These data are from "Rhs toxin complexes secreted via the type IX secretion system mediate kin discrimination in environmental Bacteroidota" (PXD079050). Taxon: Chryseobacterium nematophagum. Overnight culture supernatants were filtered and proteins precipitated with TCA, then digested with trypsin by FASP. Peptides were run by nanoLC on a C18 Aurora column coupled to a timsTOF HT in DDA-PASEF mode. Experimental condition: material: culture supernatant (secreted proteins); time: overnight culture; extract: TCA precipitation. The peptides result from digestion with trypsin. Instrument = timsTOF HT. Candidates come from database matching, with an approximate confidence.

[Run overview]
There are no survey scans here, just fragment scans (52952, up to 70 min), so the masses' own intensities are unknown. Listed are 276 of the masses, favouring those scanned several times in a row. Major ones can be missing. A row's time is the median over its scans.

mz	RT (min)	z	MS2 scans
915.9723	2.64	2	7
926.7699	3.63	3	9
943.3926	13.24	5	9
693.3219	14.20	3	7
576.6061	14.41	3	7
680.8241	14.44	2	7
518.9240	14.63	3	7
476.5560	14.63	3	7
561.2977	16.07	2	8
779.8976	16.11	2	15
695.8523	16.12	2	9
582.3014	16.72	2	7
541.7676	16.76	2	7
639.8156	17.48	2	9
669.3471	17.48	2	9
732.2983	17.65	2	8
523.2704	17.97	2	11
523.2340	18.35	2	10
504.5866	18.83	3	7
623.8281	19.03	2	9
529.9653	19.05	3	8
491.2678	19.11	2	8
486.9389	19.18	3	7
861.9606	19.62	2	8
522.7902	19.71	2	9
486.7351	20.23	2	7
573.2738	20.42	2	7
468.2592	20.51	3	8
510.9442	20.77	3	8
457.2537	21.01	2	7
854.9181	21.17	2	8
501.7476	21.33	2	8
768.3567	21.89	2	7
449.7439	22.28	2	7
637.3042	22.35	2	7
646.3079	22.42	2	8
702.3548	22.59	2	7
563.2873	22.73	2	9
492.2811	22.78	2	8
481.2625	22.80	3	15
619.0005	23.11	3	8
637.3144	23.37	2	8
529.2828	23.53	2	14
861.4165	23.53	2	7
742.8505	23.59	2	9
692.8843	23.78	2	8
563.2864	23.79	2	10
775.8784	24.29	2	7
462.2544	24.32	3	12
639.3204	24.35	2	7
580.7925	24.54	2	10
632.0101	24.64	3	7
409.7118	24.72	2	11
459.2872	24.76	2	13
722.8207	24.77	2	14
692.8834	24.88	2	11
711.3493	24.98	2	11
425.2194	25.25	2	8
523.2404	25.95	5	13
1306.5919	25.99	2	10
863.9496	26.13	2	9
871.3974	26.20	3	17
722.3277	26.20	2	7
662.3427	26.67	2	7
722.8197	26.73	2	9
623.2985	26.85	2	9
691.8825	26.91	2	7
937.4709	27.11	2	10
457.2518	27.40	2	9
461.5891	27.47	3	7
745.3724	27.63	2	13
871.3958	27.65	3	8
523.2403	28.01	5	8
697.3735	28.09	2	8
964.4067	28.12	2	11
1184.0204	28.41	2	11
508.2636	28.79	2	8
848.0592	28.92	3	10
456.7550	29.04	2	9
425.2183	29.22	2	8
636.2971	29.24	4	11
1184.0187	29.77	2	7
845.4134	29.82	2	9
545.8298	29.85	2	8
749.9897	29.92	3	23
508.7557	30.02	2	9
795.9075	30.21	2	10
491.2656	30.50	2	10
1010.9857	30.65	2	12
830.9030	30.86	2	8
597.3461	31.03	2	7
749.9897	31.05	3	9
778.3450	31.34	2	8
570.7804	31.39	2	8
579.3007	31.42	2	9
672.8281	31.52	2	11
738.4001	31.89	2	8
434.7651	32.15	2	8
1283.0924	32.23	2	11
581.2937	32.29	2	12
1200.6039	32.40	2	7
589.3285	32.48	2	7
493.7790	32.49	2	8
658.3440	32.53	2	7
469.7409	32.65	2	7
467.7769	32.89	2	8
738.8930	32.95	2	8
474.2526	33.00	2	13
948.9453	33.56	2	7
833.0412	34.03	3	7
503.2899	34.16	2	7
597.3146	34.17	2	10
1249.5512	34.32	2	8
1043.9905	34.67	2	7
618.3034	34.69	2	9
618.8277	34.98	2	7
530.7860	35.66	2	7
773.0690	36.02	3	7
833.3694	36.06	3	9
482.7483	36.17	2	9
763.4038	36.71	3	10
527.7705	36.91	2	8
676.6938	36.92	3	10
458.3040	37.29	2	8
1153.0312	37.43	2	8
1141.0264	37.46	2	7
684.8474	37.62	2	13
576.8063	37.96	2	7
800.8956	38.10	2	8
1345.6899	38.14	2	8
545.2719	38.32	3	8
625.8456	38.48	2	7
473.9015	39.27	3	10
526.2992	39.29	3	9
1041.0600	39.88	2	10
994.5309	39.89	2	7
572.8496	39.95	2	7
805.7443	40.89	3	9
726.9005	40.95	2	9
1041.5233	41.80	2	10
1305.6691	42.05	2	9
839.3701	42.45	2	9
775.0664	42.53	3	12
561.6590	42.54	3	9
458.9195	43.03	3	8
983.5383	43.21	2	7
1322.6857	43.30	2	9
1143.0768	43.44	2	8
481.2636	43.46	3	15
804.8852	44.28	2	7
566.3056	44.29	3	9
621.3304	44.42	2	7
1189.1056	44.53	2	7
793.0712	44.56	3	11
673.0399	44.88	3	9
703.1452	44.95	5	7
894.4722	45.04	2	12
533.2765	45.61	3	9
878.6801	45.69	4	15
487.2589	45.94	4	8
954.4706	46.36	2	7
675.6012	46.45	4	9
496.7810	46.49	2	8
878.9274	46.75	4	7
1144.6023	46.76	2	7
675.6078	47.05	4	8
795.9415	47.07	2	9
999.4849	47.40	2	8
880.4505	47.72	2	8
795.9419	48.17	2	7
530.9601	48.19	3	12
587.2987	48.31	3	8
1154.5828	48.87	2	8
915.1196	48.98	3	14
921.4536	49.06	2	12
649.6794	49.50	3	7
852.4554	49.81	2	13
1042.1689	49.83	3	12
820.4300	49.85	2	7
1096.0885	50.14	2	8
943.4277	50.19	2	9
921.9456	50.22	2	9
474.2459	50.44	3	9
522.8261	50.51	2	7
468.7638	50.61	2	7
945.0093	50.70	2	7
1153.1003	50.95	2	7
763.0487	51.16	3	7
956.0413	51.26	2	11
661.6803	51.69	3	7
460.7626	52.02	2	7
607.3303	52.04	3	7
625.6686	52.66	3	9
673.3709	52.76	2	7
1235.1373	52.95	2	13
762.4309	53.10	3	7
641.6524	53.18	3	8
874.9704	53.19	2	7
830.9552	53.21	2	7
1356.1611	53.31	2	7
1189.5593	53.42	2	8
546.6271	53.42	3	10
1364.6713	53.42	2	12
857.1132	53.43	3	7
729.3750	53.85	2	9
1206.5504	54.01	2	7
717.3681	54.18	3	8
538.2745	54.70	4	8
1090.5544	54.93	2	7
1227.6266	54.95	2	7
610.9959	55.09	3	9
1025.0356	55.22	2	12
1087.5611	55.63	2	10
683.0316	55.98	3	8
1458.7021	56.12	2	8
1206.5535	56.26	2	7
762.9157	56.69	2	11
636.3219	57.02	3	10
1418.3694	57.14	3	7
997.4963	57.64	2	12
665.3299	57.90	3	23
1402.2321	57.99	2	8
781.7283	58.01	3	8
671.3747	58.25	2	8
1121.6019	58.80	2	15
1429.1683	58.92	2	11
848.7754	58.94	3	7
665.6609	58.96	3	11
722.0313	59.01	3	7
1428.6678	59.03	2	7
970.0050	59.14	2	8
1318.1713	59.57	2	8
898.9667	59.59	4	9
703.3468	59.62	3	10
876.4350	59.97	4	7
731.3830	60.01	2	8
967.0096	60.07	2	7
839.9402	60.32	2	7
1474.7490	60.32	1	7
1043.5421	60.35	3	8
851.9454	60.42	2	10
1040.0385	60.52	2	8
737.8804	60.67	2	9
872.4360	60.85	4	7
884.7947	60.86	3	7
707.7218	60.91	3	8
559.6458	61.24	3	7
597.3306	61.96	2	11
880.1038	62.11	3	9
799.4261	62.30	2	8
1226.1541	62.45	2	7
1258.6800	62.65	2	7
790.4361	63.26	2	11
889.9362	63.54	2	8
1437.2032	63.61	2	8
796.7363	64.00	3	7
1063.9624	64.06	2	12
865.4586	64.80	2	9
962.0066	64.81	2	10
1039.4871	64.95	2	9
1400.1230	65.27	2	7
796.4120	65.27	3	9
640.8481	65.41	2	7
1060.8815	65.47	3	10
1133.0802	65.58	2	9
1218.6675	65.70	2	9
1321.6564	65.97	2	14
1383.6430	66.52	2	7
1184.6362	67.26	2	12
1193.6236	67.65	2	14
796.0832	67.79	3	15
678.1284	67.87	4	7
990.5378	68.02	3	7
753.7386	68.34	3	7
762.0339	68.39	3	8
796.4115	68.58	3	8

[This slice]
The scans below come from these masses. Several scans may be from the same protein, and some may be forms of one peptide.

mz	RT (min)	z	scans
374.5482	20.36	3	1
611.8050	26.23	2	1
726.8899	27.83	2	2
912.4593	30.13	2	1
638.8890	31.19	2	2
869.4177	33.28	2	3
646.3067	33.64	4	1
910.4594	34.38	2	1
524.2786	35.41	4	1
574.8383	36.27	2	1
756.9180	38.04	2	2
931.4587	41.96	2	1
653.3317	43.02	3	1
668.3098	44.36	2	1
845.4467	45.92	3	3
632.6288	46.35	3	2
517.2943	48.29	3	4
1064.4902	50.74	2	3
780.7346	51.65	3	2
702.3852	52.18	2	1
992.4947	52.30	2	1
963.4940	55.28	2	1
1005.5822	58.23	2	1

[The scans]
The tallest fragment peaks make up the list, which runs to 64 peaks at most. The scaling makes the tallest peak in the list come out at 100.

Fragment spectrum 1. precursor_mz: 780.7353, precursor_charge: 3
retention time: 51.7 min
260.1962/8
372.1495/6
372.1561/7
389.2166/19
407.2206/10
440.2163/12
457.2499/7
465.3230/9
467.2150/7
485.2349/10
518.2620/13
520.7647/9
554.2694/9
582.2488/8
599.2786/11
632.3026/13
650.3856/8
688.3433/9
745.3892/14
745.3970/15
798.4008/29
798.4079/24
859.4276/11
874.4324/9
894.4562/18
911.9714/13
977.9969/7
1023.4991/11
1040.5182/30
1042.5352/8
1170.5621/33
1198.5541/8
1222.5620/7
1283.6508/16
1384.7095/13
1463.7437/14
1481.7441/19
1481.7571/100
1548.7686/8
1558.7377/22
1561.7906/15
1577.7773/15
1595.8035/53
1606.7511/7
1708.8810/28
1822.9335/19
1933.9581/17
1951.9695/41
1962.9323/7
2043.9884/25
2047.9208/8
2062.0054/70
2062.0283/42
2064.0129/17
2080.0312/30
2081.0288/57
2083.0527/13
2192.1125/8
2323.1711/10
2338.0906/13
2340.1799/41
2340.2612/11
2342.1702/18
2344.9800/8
Fragment ions:
260.20 y2
372.15 QEN internal
389.22 b3
485.23 IQEN internal
518.26 b4
632.30 b5
650.39 y5
745.39 b6
798.40 y13++
859.43 b7
894.46 y7
911.97 y15++
1023.50 y8-H2O
1040.52 y17++
1170.56 y9
1283.65 y10
1384.71 y11
1463.74 y12-H2O
1481.76 y12
1577.78 y13-H2O
1595.80 y13
1708.88 y14
1822.93 y15
1933.96 y16-H2O
1951.97 y16
2062.01 y17-H2O
2080.03 y17
2081.03 y17 isotope
2340.18 parent
First choice: FIQENINPTIEFDEFKDIK (98%)
From: prolyl oligopeptidase (D1632_05780, A0A3M7LAU3)

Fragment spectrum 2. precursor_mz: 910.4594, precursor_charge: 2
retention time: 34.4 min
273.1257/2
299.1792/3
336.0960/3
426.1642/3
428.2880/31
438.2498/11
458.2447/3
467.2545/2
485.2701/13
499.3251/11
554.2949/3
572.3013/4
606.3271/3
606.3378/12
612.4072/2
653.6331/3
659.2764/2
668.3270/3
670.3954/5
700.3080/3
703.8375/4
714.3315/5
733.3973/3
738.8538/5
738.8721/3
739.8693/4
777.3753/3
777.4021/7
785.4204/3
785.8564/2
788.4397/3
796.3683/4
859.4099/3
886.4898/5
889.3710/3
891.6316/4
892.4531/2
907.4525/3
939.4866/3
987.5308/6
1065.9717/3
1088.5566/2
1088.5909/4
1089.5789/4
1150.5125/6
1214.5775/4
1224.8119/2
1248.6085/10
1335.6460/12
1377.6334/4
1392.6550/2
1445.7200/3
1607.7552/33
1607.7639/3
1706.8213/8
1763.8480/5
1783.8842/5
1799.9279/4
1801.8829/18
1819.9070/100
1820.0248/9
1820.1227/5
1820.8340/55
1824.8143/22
Fragment ions:
438.25 y4
606.34 y6
670.40 b6
738.85 y14++
777.40 y8
785.42 b7
1150.51 y11
1214.58 b11
1377.63 y13
1607.76 y15
1706.82 y16
1819.91 parent
First choice: IVMVNLDEEGNPAPHGK (99%)
From: Acyl-CoA thioesterase (D1632_10125, A0A3M7LCX9)

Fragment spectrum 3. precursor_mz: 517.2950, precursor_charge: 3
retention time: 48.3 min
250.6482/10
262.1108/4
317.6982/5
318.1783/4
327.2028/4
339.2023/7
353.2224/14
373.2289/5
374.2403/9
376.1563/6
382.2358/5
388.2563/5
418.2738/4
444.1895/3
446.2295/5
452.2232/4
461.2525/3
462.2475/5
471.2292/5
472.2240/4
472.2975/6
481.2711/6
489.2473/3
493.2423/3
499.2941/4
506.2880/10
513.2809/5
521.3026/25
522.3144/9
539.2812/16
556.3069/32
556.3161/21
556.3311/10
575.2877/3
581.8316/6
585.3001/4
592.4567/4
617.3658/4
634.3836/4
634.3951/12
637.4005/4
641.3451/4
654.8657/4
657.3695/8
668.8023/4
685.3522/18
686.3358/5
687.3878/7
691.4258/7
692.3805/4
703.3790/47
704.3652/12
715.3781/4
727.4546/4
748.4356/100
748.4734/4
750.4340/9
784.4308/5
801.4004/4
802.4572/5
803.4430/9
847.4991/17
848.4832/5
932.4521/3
Fragment ions:
317.70 y5++
327.20 VGGL internal
353.22 b3-H2O
374.24 y3
481.27 b4-H2O
499.29 b4
506.29 b10-H2O++
521.30 y4
539.28 b5-NH3
556.31 b5
617.37 y5-NH3
634.40 y5
691.43 y6
703.38 b6
748.44 y7
784.43 b7-H2O
802.46 b7
847.50 y8
First choice: KIEQGFVGGLFNIK (99%)
From: Periplasmic beta-glucosidase (bglX, A0A3M7L6Z4)

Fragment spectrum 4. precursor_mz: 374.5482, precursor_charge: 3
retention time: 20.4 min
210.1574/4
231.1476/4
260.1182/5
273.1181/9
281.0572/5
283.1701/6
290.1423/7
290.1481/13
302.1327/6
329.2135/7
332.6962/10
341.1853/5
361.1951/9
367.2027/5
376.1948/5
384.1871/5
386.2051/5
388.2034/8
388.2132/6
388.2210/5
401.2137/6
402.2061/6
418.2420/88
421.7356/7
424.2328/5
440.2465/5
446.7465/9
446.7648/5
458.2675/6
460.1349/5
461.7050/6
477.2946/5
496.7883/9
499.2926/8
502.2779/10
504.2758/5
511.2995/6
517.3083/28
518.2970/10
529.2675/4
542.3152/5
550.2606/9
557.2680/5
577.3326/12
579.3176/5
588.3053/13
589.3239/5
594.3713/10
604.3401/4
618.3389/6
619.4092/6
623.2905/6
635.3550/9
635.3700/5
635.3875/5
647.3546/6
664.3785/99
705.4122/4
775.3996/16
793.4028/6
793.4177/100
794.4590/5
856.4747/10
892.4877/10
Fragment ions:
273.12 y2-NH3
290.15 y2
329.21 b3
332.70 y5++
388.21 y6-H2O++
401.21 y3-NH3
418.24 y3
440.25 b4-H2O
446.75 y7++
458.27 b4
499.29 y4-H2O
502.28 y8-NH3++
517.31 y4
588.31 b5-NH3
647.35 y5-NH3
664.38 y5
775.40 y6-H2O
793.42 y6
892.49 y7
First choice: TKVEFVKDR (99%)
From: Acyl-CoA thioesterase (D1632_10125, A0A3M7LCX9)

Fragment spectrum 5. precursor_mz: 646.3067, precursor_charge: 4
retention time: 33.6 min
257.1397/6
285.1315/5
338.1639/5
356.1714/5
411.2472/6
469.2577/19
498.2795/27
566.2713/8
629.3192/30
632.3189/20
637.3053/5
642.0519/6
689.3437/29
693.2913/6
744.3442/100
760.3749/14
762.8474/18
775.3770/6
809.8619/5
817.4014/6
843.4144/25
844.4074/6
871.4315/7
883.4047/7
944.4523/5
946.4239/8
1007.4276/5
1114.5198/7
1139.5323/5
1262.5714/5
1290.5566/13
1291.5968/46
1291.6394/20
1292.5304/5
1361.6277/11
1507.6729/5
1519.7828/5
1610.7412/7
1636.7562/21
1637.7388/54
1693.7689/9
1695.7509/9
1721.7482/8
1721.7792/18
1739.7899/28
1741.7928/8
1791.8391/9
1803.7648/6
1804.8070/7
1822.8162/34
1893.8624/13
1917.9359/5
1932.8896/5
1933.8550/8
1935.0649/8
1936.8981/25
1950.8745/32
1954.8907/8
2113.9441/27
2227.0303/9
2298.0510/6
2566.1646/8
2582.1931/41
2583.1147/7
Fragment ions:
257.14 a2
285.13 b2
338.16 b3-H2O
356.17 b3
411.25 y3
469.26 b4
498.28 y4
629.32 y5
632.32 b5
642.05 parent-NH3++++
689.34 b6
744.34 y6
760.37 b7
762.85 b14++
775.38 y13++
809.86 y14-H2O++
817.40 b8
843.41 y7
883.40 y15++
944.45 y8
1291.60 parent++
1361.63 b13
1507.67 b14-NH3
1636.76 y14
1721.78 b16-H2O
1739.79 b16
1804.81 y16-H2O
1822.82 y16
1893.86 y17
1932.89 y18-H2O
1933.86 y18-NH3
1950.87 y18
2113.94 y19
2227.03 y20
2298.05 y21
2582.19 parent
First choice: HFALYGAGESGRDYNTVDMSHVR (99%)
From: Periplasmic beta-glucosidase (bglX, A0A3M7L6Z4)

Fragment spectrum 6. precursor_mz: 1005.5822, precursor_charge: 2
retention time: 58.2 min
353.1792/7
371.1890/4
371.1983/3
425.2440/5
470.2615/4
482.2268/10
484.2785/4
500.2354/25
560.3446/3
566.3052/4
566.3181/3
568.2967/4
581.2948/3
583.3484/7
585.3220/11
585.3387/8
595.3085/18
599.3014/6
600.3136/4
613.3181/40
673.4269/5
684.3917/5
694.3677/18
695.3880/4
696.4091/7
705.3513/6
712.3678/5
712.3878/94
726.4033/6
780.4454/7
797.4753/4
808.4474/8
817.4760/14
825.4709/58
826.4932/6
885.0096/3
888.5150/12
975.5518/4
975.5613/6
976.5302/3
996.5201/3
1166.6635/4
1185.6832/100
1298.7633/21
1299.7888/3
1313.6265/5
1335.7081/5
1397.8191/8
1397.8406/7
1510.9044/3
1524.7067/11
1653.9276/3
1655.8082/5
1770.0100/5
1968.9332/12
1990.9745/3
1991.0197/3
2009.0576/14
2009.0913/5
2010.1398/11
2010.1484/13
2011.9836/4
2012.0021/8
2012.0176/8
Fragment ions:
353.18 b3-H2O
371.19 b3
470.26 QEIV internal
482.23 b4-H2O
484.28 LQEI internal
500.24 b4
560.34 y5
585.32 a5
595.31 b5-H2O
613.32 b5
673.43 y6
684.39 a6
694.37 b6-H2O
712.39 b6
797.48 a7
808.45 b7-NH3
817.48 y8
825.47 b7
888.52 y9
975.55 y10
1185.68 y12
1298.76 y13
1397.84 y14
1510.90 y15
2010.15 parent
First choice: ELQEIVLPISAGSIQLATK (99%)
From: prolyl oligopeptidase (D1632_05780, A0A3M7LAU3)

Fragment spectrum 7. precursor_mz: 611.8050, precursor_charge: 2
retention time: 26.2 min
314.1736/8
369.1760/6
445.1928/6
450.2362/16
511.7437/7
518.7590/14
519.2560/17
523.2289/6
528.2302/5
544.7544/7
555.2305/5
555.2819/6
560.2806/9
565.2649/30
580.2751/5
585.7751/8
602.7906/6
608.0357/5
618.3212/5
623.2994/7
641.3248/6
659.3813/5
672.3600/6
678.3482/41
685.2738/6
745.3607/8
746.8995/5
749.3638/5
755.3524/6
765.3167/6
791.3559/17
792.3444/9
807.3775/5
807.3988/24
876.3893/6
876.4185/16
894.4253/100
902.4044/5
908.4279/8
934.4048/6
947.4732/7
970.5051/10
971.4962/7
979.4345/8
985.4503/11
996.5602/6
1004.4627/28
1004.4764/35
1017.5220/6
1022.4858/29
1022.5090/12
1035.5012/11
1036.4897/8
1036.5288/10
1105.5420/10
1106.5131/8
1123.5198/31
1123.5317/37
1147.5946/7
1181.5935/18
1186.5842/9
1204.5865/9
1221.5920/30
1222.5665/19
Fragment ions:
445.19 SEID internal
450.24 y4
511.74 y9++
528.23 b5-NH3
565.26 y5
602.79 parent-H2O++
641.32 b6-NH3
678.35 y6
755.35 b7-H2O
807.40 y7
876.42 y8-H2O
894.43 y8
1004.48 y9-H2O
1022.49 y9
1106.51 y10-NH3
1123.53 y10
First choice: VTQSEIDMATK (99%)
From: Periplasmic beta-glucosidase (bglX, A0A3M7L6Z4)

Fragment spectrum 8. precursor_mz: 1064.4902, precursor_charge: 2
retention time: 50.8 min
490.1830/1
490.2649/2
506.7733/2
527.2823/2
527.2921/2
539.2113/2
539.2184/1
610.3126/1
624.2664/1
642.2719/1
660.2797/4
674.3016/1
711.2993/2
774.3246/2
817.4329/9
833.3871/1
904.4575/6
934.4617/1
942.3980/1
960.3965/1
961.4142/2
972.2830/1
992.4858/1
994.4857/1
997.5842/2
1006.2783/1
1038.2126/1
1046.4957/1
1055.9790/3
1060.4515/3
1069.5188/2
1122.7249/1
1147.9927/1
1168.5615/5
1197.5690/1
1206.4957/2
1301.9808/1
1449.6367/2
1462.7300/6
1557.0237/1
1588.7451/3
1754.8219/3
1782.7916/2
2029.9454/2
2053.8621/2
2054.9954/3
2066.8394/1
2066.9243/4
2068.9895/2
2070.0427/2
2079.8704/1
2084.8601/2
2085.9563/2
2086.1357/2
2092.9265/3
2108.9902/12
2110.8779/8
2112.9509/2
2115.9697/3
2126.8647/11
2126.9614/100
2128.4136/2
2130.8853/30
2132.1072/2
Fragment ions:
490.18 b5
490.26 y4
642.27 b7-H2O
660.28 b7
774.32 b8
817.43 y7
904.46 y8
942.40 b9-H2O
960.40 b9
1055.98 parent-NH3++
1168.56 y10
1206.50 b11-H2O
First choice: EASSDGINWTYSPMVDISR (90%)
From: Periplasmic beta-glucosidase (bglX, A0A3M7L6Z4)

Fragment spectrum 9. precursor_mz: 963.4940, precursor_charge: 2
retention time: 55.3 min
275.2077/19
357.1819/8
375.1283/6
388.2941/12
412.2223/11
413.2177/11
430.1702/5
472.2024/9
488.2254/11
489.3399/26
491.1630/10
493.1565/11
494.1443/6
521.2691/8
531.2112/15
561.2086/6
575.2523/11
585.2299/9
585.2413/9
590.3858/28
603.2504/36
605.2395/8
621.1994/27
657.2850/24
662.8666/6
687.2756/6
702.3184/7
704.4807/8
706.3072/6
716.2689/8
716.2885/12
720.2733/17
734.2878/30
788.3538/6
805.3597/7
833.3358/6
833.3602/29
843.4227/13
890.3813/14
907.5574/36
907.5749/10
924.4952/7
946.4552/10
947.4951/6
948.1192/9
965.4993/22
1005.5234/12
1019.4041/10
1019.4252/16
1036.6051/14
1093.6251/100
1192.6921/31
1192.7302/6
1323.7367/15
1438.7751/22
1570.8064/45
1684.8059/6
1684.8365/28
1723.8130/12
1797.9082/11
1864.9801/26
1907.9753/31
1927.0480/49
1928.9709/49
Fragment ions:
275.21 y2
357.18 b4
388.29 y3
488.23 b5
489.34 y4
575.25 a6
585.23 b6-H2O
590.39 y5
603.25 b6
716.27 b7-H2O
734.29 b7
805.36 a8
833.36 b8
890.38 b9
907.56 y8
1019.43 b10
1036.61 y9
1093.63 y10
1192.69 y11
1323.74 y12
1438.78 y13
1684.84 y15
1797.91 y16
First choice: AGIDMDMVGEGFLTTLKK (99%)
From: Periplasmic beta-glucosidase (bglX, A0A3M7L6Z4)

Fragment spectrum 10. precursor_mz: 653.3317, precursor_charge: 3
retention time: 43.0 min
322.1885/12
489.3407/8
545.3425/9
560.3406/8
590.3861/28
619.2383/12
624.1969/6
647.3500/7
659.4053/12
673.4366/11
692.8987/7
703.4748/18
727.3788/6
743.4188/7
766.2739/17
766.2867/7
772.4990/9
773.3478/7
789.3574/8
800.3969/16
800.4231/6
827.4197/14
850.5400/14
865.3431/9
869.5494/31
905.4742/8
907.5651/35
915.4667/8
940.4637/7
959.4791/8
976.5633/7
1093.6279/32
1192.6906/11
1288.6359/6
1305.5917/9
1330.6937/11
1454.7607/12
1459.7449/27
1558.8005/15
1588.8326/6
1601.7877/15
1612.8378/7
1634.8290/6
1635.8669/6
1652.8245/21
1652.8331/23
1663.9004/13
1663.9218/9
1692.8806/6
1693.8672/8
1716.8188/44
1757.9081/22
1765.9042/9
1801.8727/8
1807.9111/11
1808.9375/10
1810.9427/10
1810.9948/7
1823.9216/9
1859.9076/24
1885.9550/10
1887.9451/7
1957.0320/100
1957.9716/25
Relative to scan 9, this peptide measures about 32.00 Da heavier. Shared peaks include scan 9's y4, y5, y8, y10 and y11. Shifted by that mass: scan 9's b7 to 766.27, b8 to 865.34, y15 to 1716.82.
Fragment ions:
489.34 y4
590.39 y5
619.24 b6
703.47 y6
766.27 b7
850.54 y7
865.34 b8
907.57 y8
915.47 y16++
1093.63 y10
1192.69 y11
1454.76 y13
1601.79 y14
1652.82 y15-CH4SO
1716.82 y15
1765.90 y16-CH4SO
1957.97 parent
First choice: AGIDM[Oxidation]DM[Oxidation]VGEGFLTTLKK (99%)
From: Periplasmic beta-glucosidase (bglX, A0A3M7L6Z4)

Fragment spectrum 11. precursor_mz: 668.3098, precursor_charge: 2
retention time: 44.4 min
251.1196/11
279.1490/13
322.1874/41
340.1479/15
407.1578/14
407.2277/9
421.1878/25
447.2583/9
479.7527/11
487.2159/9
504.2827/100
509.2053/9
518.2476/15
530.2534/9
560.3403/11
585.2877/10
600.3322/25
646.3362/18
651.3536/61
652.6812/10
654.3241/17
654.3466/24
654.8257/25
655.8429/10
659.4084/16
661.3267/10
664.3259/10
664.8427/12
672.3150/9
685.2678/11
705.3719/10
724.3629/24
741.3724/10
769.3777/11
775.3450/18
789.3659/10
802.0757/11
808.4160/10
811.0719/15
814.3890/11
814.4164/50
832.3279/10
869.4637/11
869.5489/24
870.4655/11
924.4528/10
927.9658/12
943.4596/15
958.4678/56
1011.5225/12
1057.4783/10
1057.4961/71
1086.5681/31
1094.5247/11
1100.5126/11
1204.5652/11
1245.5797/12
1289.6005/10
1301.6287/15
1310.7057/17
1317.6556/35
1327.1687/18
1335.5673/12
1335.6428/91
Fragment ions:
251.12 a2
407.16 NEY internal
407.23 y3
504.28 y4
651.35 y5
685.27 b5
814.42 y6
832.33 b6
943.46 y7
1057.50 y8
1204.57 y9
First choice: MFNEYFPPYK (99%)
From: Periplasmic beta-glucosidase (bglX, A0A3M7L6Z4)

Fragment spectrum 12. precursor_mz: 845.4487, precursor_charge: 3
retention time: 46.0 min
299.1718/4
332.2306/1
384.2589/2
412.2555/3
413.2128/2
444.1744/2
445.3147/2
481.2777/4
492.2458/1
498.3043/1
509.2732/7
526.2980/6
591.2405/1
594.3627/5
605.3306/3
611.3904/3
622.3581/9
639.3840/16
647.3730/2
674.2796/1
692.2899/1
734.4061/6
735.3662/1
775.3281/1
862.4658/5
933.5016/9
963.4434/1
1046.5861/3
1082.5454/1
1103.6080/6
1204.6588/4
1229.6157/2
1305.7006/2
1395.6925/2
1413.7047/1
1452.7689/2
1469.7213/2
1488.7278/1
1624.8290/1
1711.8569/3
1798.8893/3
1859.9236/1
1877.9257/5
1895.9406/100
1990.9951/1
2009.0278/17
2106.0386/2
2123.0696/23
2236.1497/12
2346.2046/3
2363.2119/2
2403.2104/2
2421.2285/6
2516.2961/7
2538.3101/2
Fragment ions:
299.17 b3
332.23 y3
384.26 a4
412.26 b4
413.21 GQLN internal
444.17 PSSGD internal
445.31 y4
498.30 a5
509.27 b5-NH3
526.30 b5
591.24 PSSGDF internal
611.39 a6
622.36 b6-NH3
639.38 b6
647.37 y6
734.41 y7
862.47 y8
933.50 y9
1046.59 y10
1082.55 b11
1103.61 y11
1204.66 y12
1229.62 b12
1305.70 y13
1413.70 b14-H2O
1452.77 y14
1488.73 b15
1624.83 y16
1711.86 y17
1798.89 y18
1877.93 y19-H2O
1895.94 y19
1991.00 y20-H2O
2009.03 y20
2106.04 y21-NH3
2123.07 y21
2236.15 y22
2346.20 y23-H2O
2403.21 y24-H2O
2421.23 y24
First choice: IGQLNLPSSGDFTTGLAQSSDIGKK (99%)
From: Periplasmic beta-glucosidase (bglX, A0A3M7L6Z4)

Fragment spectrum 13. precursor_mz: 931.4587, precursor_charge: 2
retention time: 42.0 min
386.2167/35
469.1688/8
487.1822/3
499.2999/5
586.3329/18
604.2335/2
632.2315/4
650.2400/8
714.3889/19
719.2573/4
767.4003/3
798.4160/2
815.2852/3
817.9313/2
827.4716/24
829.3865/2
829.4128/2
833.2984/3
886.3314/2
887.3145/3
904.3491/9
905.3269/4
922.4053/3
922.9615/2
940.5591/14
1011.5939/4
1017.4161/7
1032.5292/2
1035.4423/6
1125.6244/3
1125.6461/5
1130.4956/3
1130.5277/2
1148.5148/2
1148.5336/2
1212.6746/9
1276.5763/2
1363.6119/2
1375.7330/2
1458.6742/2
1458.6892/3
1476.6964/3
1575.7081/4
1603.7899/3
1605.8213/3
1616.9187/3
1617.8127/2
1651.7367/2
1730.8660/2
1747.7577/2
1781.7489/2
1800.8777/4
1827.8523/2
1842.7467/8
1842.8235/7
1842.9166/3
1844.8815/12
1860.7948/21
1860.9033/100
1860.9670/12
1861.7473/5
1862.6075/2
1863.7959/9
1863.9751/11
Fragment ions:
386.22 y3
469.17 b4-H2O
487.18 b4
499.30 y4
586.33 y5
632.23 b5-H2O
650.24 b5
714.39 y6
719.26 b6-H2O
827.47 y7
833.30 b7-H2O
904.35 b8-H2O
905.33 b8-NH3
940.56 y8
1011.59 y9
1017.42 b9-H2O
1035.44 b9
1125.65 y10
1130.50 b10-H2O
1148.51 b10
1212.67 y11
1276.58 b11
1363.61 b12
1375.73 y12
1458.69 b13-H2O
1476.70 b13
First choice: EQNDYSNAILQSIPNR (99%)
From: prolyl oligopeptidase (D1632_05780, A0A3M7LAU3)

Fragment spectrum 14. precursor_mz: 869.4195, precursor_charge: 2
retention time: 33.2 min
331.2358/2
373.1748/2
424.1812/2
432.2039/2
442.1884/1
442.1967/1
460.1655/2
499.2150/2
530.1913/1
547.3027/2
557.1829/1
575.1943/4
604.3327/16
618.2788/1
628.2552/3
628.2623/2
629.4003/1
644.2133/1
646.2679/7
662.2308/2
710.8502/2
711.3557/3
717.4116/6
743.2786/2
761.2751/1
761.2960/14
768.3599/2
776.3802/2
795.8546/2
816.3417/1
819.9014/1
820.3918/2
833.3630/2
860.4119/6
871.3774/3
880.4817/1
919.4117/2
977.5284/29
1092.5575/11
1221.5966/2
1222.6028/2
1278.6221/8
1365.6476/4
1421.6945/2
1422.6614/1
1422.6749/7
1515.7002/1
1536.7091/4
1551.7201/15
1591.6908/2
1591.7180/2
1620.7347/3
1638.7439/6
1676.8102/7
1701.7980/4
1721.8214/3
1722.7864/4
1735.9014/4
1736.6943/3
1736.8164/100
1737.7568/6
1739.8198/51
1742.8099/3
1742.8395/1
Fragment ions:
331.24 y3
373.17 b4
442.20 b5-H2O
499.22 b6-H2O
547.30 y5
604.33 y6
628.26 b7-H2O
646.27 b7
717.41 y7
743.28 b8-H2O
761.30 b8
860.41 parent-H2O++
880.48 y8
977.53 y9
1092.56 y10
1221.60 y11
1222.60 y11 isotope
1278.62 y12
1365.65 y13
1422.67 y14
1551.72 y15
1591.72 b16
1620.73 y16-H2O
1638.74 y16
First choice: VSEGSGEDPYLGSEIAK (99%)
From: Periplasmic beta-glucosidase (bglX, A0A3M7L6Z4)

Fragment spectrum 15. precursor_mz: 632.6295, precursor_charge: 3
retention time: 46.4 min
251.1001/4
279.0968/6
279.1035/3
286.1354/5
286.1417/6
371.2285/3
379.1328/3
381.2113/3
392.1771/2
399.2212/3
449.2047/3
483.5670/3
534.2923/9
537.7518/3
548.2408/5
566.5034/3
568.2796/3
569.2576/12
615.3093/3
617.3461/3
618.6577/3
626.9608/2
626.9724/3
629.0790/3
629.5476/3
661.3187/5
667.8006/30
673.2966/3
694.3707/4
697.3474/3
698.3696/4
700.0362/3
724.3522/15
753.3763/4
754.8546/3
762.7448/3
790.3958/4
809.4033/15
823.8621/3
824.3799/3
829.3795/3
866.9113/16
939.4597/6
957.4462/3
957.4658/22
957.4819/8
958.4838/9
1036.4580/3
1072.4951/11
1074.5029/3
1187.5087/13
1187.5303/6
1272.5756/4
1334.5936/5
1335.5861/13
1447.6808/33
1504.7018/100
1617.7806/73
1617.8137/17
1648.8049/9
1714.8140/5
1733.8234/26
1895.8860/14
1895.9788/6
Fragment ions:
251.10 a2
279.10 b2
286.14 DLG internal
392.18 b3
449.20 b4
569.26 y5
626.96 parent-NH3+++
667.80 y11++
697.35 y6
724.35 y12++
809.40 y14++
824.38 b7
866.91 y15++
939.46 y8-H2O
957.47 y8
1036.46 b9
1072.50 y9
1187.53 y10
1334.59 y11
1447.68 y12
1504.70 y13
1617.78 y14
1714.81 y15-H2O
1895.89 parent
First choice: YDLGLFDDPYKYGDSK (99%)
From: Periplasmic beta-glucosidase (bglX, A0A3M7L6Z4)

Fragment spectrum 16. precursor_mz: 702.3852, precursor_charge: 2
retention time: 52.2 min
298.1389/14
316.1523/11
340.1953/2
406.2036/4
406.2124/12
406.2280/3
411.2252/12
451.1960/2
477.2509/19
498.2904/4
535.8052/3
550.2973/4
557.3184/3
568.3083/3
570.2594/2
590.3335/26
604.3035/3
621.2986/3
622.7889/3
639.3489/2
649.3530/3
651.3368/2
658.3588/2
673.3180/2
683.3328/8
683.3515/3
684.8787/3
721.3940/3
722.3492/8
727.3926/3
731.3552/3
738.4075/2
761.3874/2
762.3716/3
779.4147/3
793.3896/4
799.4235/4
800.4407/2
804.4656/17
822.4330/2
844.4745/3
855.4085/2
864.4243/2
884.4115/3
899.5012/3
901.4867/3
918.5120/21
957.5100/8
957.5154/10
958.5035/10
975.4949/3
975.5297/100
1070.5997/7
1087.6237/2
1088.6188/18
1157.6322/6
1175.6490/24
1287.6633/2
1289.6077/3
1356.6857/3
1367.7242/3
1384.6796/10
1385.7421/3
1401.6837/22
Fragment ions:
298.14 b3-H2O
316.15 b3
406.21 y3
411.23 b4-H2O
477.25 y4
535.81 y10-H2O++
590.33 y5
683.33 b7-H2O
804.47 y7
901.49 y8-NH3
918.51 y8
957.52 y9-H2O
958.50 y9-NH3
975.53 y9
1070.60 y10-H2O
1088.62 y10
1157.63 y11-H2O
1175.65 y11
First choice: DLSIGNTILAC[Carbamidomethyl]VK (99%)
From: Periplasmic beta-glucosidase (bglX, A0A3M7L6Z4)

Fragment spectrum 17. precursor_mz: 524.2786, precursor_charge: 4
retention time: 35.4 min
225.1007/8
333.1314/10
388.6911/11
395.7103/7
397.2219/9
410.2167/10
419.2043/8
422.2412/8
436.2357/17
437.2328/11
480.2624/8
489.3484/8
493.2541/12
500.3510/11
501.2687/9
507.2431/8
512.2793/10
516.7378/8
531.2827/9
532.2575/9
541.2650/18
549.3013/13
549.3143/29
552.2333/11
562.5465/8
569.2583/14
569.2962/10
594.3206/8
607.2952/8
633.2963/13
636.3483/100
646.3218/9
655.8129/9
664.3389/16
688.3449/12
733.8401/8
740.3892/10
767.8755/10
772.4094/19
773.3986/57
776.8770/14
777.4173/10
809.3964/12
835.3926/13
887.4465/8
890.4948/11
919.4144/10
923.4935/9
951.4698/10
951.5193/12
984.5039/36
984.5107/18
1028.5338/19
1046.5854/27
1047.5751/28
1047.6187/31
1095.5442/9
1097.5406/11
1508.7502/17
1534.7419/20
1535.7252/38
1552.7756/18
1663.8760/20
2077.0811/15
Fragment ions:
397.22 b3-NH3
419.20 y4-NH3
436.24 y4
541.27 y10-NH3++
549.31 y5
569.26 PEDLN internal
636.35 y6
767.88 y14-H2O++
773.40 y7
776.88 y14++
887.45 y8
951.47 b17-H2O++
984.50 y9
1534.74 y14-H2O
1535.73 y14-NH3
1552.78 y14
First choice: KWVKPEDLNPNHSLFGGR (90%)
From: Acyl-CoA thioesterase (D1632_10125, A0A3M7LCX9)

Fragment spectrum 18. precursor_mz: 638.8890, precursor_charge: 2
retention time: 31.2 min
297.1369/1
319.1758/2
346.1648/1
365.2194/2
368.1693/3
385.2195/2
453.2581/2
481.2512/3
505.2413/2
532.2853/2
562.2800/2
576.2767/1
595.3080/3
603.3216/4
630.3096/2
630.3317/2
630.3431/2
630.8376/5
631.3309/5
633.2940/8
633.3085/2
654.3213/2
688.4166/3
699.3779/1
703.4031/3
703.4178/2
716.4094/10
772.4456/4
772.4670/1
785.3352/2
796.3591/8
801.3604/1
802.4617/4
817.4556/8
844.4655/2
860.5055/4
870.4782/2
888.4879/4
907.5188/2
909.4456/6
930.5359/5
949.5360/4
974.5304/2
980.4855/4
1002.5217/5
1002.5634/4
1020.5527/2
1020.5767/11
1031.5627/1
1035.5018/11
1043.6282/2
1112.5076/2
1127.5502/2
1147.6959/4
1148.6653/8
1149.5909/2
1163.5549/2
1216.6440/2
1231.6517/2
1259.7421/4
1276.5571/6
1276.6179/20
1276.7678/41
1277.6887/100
Fragment ions:
703.40 y6
703.42 b6
802.46 y7
817.46 b7
930.54 b8
949.54 y8
1002.56 y9-H2O
1020.58 y9
1043.63 b9
1148.67 y10
1276.77 parent
First choice: KKAFVENLLSK (90%)
From: Periplasmic beta-glucosidase (bglX, A0A3M7L6Z4)
Likely also present: RVEFAITANEK (2+), giving b3 385.22, b4 532.29, y5 562.28, b5 603.32, b6 716.41

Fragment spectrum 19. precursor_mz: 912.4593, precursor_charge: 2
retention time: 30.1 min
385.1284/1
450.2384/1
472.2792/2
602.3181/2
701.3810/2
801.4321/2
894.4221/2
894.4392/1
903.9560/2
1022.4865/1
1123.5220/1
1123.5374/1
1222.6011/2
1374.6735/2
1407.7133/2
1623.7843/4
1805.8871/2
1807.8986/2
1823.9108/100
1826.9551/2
Against scan 7, this peptide measures about 601.31 Da heavier. Recurring here: that scan's y4, y8, y9 and y10.
Fragment ions:
450.24 y4
602.32 b6
701.38 b7
894.42 y8
903.96 parent-NH3++
1022.49 y9
1123.54 y10
1222.60 y11
1374.67 b13
1407.71 y13
1623.78 y15
1823.91 parent
First choice: SLSEGKVTQSEIDMATK (90%)
From: Periplasmic beta-glucosidase (bglX, A0A3M7L6Z4)

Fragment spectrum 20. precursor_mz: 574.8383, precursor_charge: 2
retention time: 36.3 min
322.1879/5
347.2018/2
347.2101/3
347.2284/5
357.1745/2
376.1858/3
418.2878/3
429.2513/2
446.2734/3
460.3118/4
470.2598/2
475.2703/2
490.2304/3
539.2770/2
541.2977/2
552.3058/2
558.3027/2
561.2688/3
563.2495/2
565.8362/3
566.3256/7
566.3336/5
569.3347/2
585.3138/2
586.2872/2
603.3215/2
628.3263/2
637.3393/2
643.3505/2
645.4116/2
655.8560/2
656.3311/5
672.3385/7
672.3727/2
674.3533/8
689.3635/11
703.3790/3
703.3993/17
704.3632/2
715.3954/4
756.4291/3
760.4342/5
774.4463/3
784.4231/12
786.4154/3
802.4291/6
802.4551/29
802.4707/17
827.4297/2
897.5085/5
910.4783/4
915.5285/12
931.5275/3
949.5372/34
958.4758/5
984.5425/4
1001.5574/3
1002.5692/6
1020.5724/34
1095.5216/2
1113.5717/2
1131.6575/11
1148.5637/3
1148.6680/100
Relative to scan 18, this peptide measures about 128.10 Da lighter. Recurring here: scan 18's y6, y7, y8 and y9. Shifted by that mass: that scan's b7 to 689.36 (b6 here), b9 to 915.53 (b8 here).
Fragment ions:
347.21 b3
347.23 y3
357.17 ENL internal
376.19 FVE internal
429.25 b4-NH3
446.27 b4
460.31 y4
470.26 ENLL internal
475.27 y8++
490.23 FVEN internal
558.30 b5-NH3
565.84 parent-H2O++
566.33 parent-NH3++
672.34 b6-NH3
689.36 b6
703.40 y6
774.45 a7
784.42 b7-H2O
802.46 b7
802.47 y7
897.51 b8-H2O
915.53 b8
931.53 y8-H2O
949.54 y8
984.54 b9-H2O
1002.57 b9
1020.57 y9
1148.67 parent
First choice: KAFVENLLSK (99%)
From: Periplasmic beta-glucosidase (bglX, A0A3M7L6Z4)

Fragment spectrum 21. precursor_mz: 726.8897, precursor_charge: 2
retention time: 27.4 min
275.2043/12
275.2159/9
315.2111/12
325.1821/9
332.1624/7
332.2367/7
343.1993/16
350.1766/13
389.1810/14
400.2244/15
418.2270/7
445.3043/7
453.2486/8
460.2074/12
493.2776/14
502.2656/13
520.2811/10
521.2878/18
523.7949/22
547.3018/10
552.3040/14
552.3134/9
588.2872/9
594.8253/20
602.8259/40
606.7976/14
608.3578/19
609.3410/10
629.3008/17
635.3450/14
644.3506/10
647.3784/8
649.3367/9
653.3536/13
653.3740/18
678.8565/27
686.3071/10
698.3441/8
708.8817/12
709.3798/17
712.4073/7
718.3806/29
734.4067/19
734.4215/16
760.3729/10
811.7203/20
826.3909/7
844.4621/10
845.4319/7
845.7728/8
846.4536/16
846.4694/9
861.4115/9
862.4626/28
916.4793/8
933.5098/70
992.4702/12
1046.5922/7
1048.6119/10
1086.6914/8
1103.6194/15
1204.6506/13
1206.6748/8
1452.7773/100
Against scan 12, this peptide measures about 1081.56 Da lighter. The peaks in common include that scan's y6, y7, y8, y9, y10, y11 and y12.
Fragment ions:
275.20 y2
332.16 b3-H2O
343.20 TGLA internal
350.18 b3
389.18 b4-H2O
502.27 b5-H2O
520.28 b5
523.79 y10++
552.30 y11++
602.83 y12++
644.35 y13-H2O++
647.38 y6
653.35 y13++
718.38 parent-NH3++
734.41 y7
844.46 y8-H2O
845.43 y8-NH3
862.46 y8
916.48 y9-NH3
933.51 y9
1046.59 y10
1103.62 y11
1204.65 y12
1452.78 parent
First choice: FTTGLAQSSDIGKK (99%)
From: Periplasmic beta-glucosidase (bglX, A0A3M7L6Z4)

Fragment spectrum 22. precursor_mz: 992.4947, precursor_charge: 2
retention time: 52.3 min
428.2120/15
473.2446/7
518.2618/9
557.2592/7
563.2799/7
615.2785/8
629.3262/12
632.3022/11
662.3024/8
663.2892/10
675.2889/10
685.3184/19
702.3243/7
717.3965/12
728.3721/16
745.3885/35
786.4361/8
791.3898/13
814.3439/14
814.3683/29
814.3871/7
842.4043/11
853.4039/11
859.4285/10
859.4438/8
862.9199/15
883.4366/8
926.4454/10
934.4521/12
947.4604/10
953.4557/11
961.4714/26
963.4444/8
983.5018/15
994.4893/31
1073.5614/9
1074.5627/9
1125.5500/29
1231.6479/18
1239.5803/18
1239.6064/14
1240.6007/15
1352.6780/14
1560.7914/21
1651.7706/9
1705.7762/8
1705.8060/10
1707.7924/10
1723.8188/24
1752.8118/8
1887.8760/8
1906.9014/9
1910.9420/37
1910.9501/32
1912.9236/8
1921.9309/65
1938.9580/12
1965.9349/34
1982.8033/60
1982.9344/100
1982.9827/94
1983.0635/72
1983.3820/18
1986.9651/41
Compared with scan 1, this peptide measures about 356.21 Da lighter. The peaks in common include scan 1's b4, b5, b6 and b7. Shifted by that mass: scan 1's y9 to 814.37 (y6 here), y12 to 1125.55 (y9 here), y13 to 1239.58 (y10 here), y14 to 1352.68 (y11 here), y17 to 1723.82 (y14 here).
Fragment ions:
518.26 b4
563.28 y9++
615.28 b5-NH3
632.30 b5
685.32 y5
717.40 a6
728.37 b6-NH3
745.39 b6
814.37 y6
842.40 b7-NH3
853.40 y14-H2O++
859.43 b7
1125.55 y9
1239.58 y10
1352.68 y11
1705.81 y14-H2O
1723.82 y14
First choice: FIQENINPTIEFDEFK (90%)
From: prolyl oligopeptidase (D1632_05780, A0A3M7LAU3)

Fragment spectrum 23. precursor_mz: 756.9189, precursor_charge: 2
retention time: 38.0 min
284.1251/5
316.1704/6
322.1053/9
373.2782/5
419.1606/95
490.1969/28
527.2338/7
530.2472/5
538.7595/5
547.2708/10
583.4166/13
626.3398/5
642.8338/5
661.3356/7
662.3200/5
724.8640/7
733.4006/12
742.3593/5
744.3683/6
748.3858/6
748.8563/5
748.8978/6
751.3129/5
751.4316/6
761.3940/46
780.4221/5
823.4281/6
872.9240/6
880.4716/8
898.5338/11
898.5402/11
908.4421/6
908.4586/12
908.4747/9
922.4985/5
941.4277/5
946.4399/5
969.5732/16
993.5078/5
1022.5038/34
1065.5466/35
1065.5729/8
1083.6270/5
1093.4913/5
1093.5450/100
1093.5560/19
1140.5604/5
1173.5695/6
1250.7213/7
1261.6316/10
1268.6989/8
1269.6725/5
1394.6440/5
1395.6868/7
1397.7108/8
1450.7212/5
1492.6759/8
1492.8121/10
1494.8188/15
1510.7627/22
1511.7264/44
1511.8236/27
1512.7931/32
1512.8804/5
Fragment ions:
316.17 b3
373.28 y3
527.23 b5-NH3
583.42 y5
626.34 y12-NH3++
748.39 parent-NH3++
898.53 y8
969.57 y9
1083.63 y10
1140.56 b11
1268.70 y12
First choice: LMANNASNNPILLK (90%)
From: prolyl oligopeptidase (D1632_05780, A0A3M7LAU3)

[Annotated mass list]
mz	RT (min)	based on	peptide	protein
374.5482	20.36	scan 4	TKVEFVKDR	Acyl-CoA thioesterase (A0A3M7LCX9)
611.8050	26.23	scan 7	VTQSEIDMATK	bglX
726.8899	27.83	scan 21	FTTGLAQSSDIGKK	bglX
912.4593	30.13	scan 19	SLSEGKVTQSEIDMATK	bglX
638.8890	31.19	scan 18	KKAFVENLLSK	bglX
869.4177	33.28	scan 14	VSEGSGEDPYLGSEIAK	bglX
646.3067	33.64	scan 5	HFALYGAGESGRDYNTVDMSHVR	bglX
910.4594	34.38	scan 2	IVMVNLDEEGNPAPHGK	Acyl-CoA thioesterase (A0A3M7LCX9)
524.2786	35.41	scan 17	KWVKPEDLNPNHSLFGGR	Acyl-CoA thioesterase (A0A3M7LCX9)
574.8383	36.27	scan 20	KAFVENLLSK	bglX
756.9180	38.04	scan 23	LMANNASNNPILLK	prolyl oligopeptidase (A0A3M7LAU3)
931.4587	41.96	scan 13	EQNDYSNAILQSIPNR	prolyl oligopeptidase (A0A3M7LAU3)
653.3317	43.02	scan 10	AGIDM[Oxidation]DM[Oxidation]VGEGFLTTLKK	bglX
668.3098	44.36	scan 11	MFNEYFPPYK	bglX
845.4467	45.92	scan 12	IGQLNLPSSGDFTTGLAQSSDIGKK	bglX
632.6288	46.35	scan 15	YDLGLFDDPYKYGDSK	bglX
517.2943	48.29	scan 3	KIEQGFVGGLFNIK	bglX
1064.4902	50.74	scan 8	EASSDGINWTYSPMVDISR	bglX
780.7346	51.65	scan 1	FIQENINPTIEFDEFKDIK	prolyl oligopeptidase (A0A3M7LAU3)
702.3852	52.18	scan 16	DLSIGNTILAC[Carbamidomethyl]VK	bglX
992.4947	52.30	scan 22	FIQENINPTIEFDEFK	prolyl oligopeptidase (A0A3M7LAU3)
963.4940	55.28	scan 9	AGIDMDMVGEGFLTTLKK	bglX
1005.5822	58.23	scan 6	ELQEIVLPISAGSIQLATK	prolyl oligopeptidase (A0A3M7LAU3)

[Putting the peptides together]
- Scans 1, 6, 13, 22 and 23: 5 peptides of prolyl oligopeptidase (D1632_05780, A0A3M7LAU3). These scans cover residues 57-72, 386-404, 434-452 and 667-680 of its 724 residues.
- Scans 2, 4 and 17: 3 peptides of Acyl-CoA thioesterase (D1632_10125, A0A3M7LCX9). These scans cover residues 7-24 and 101-126 of its 131 residues.
- Scans 3, 5, 7, 8, 9, 10, 11, 12, 14, 15, 16, 18, 19, 20 and 21: 14 peptides of Periplasmic beta-glucosidase (bglX, A0A3M7L6Z4). These scans cover residues 38-48, 55-92, 153-171, 178-194, 204-249, 320-354 and 361-376 of its 775 residues.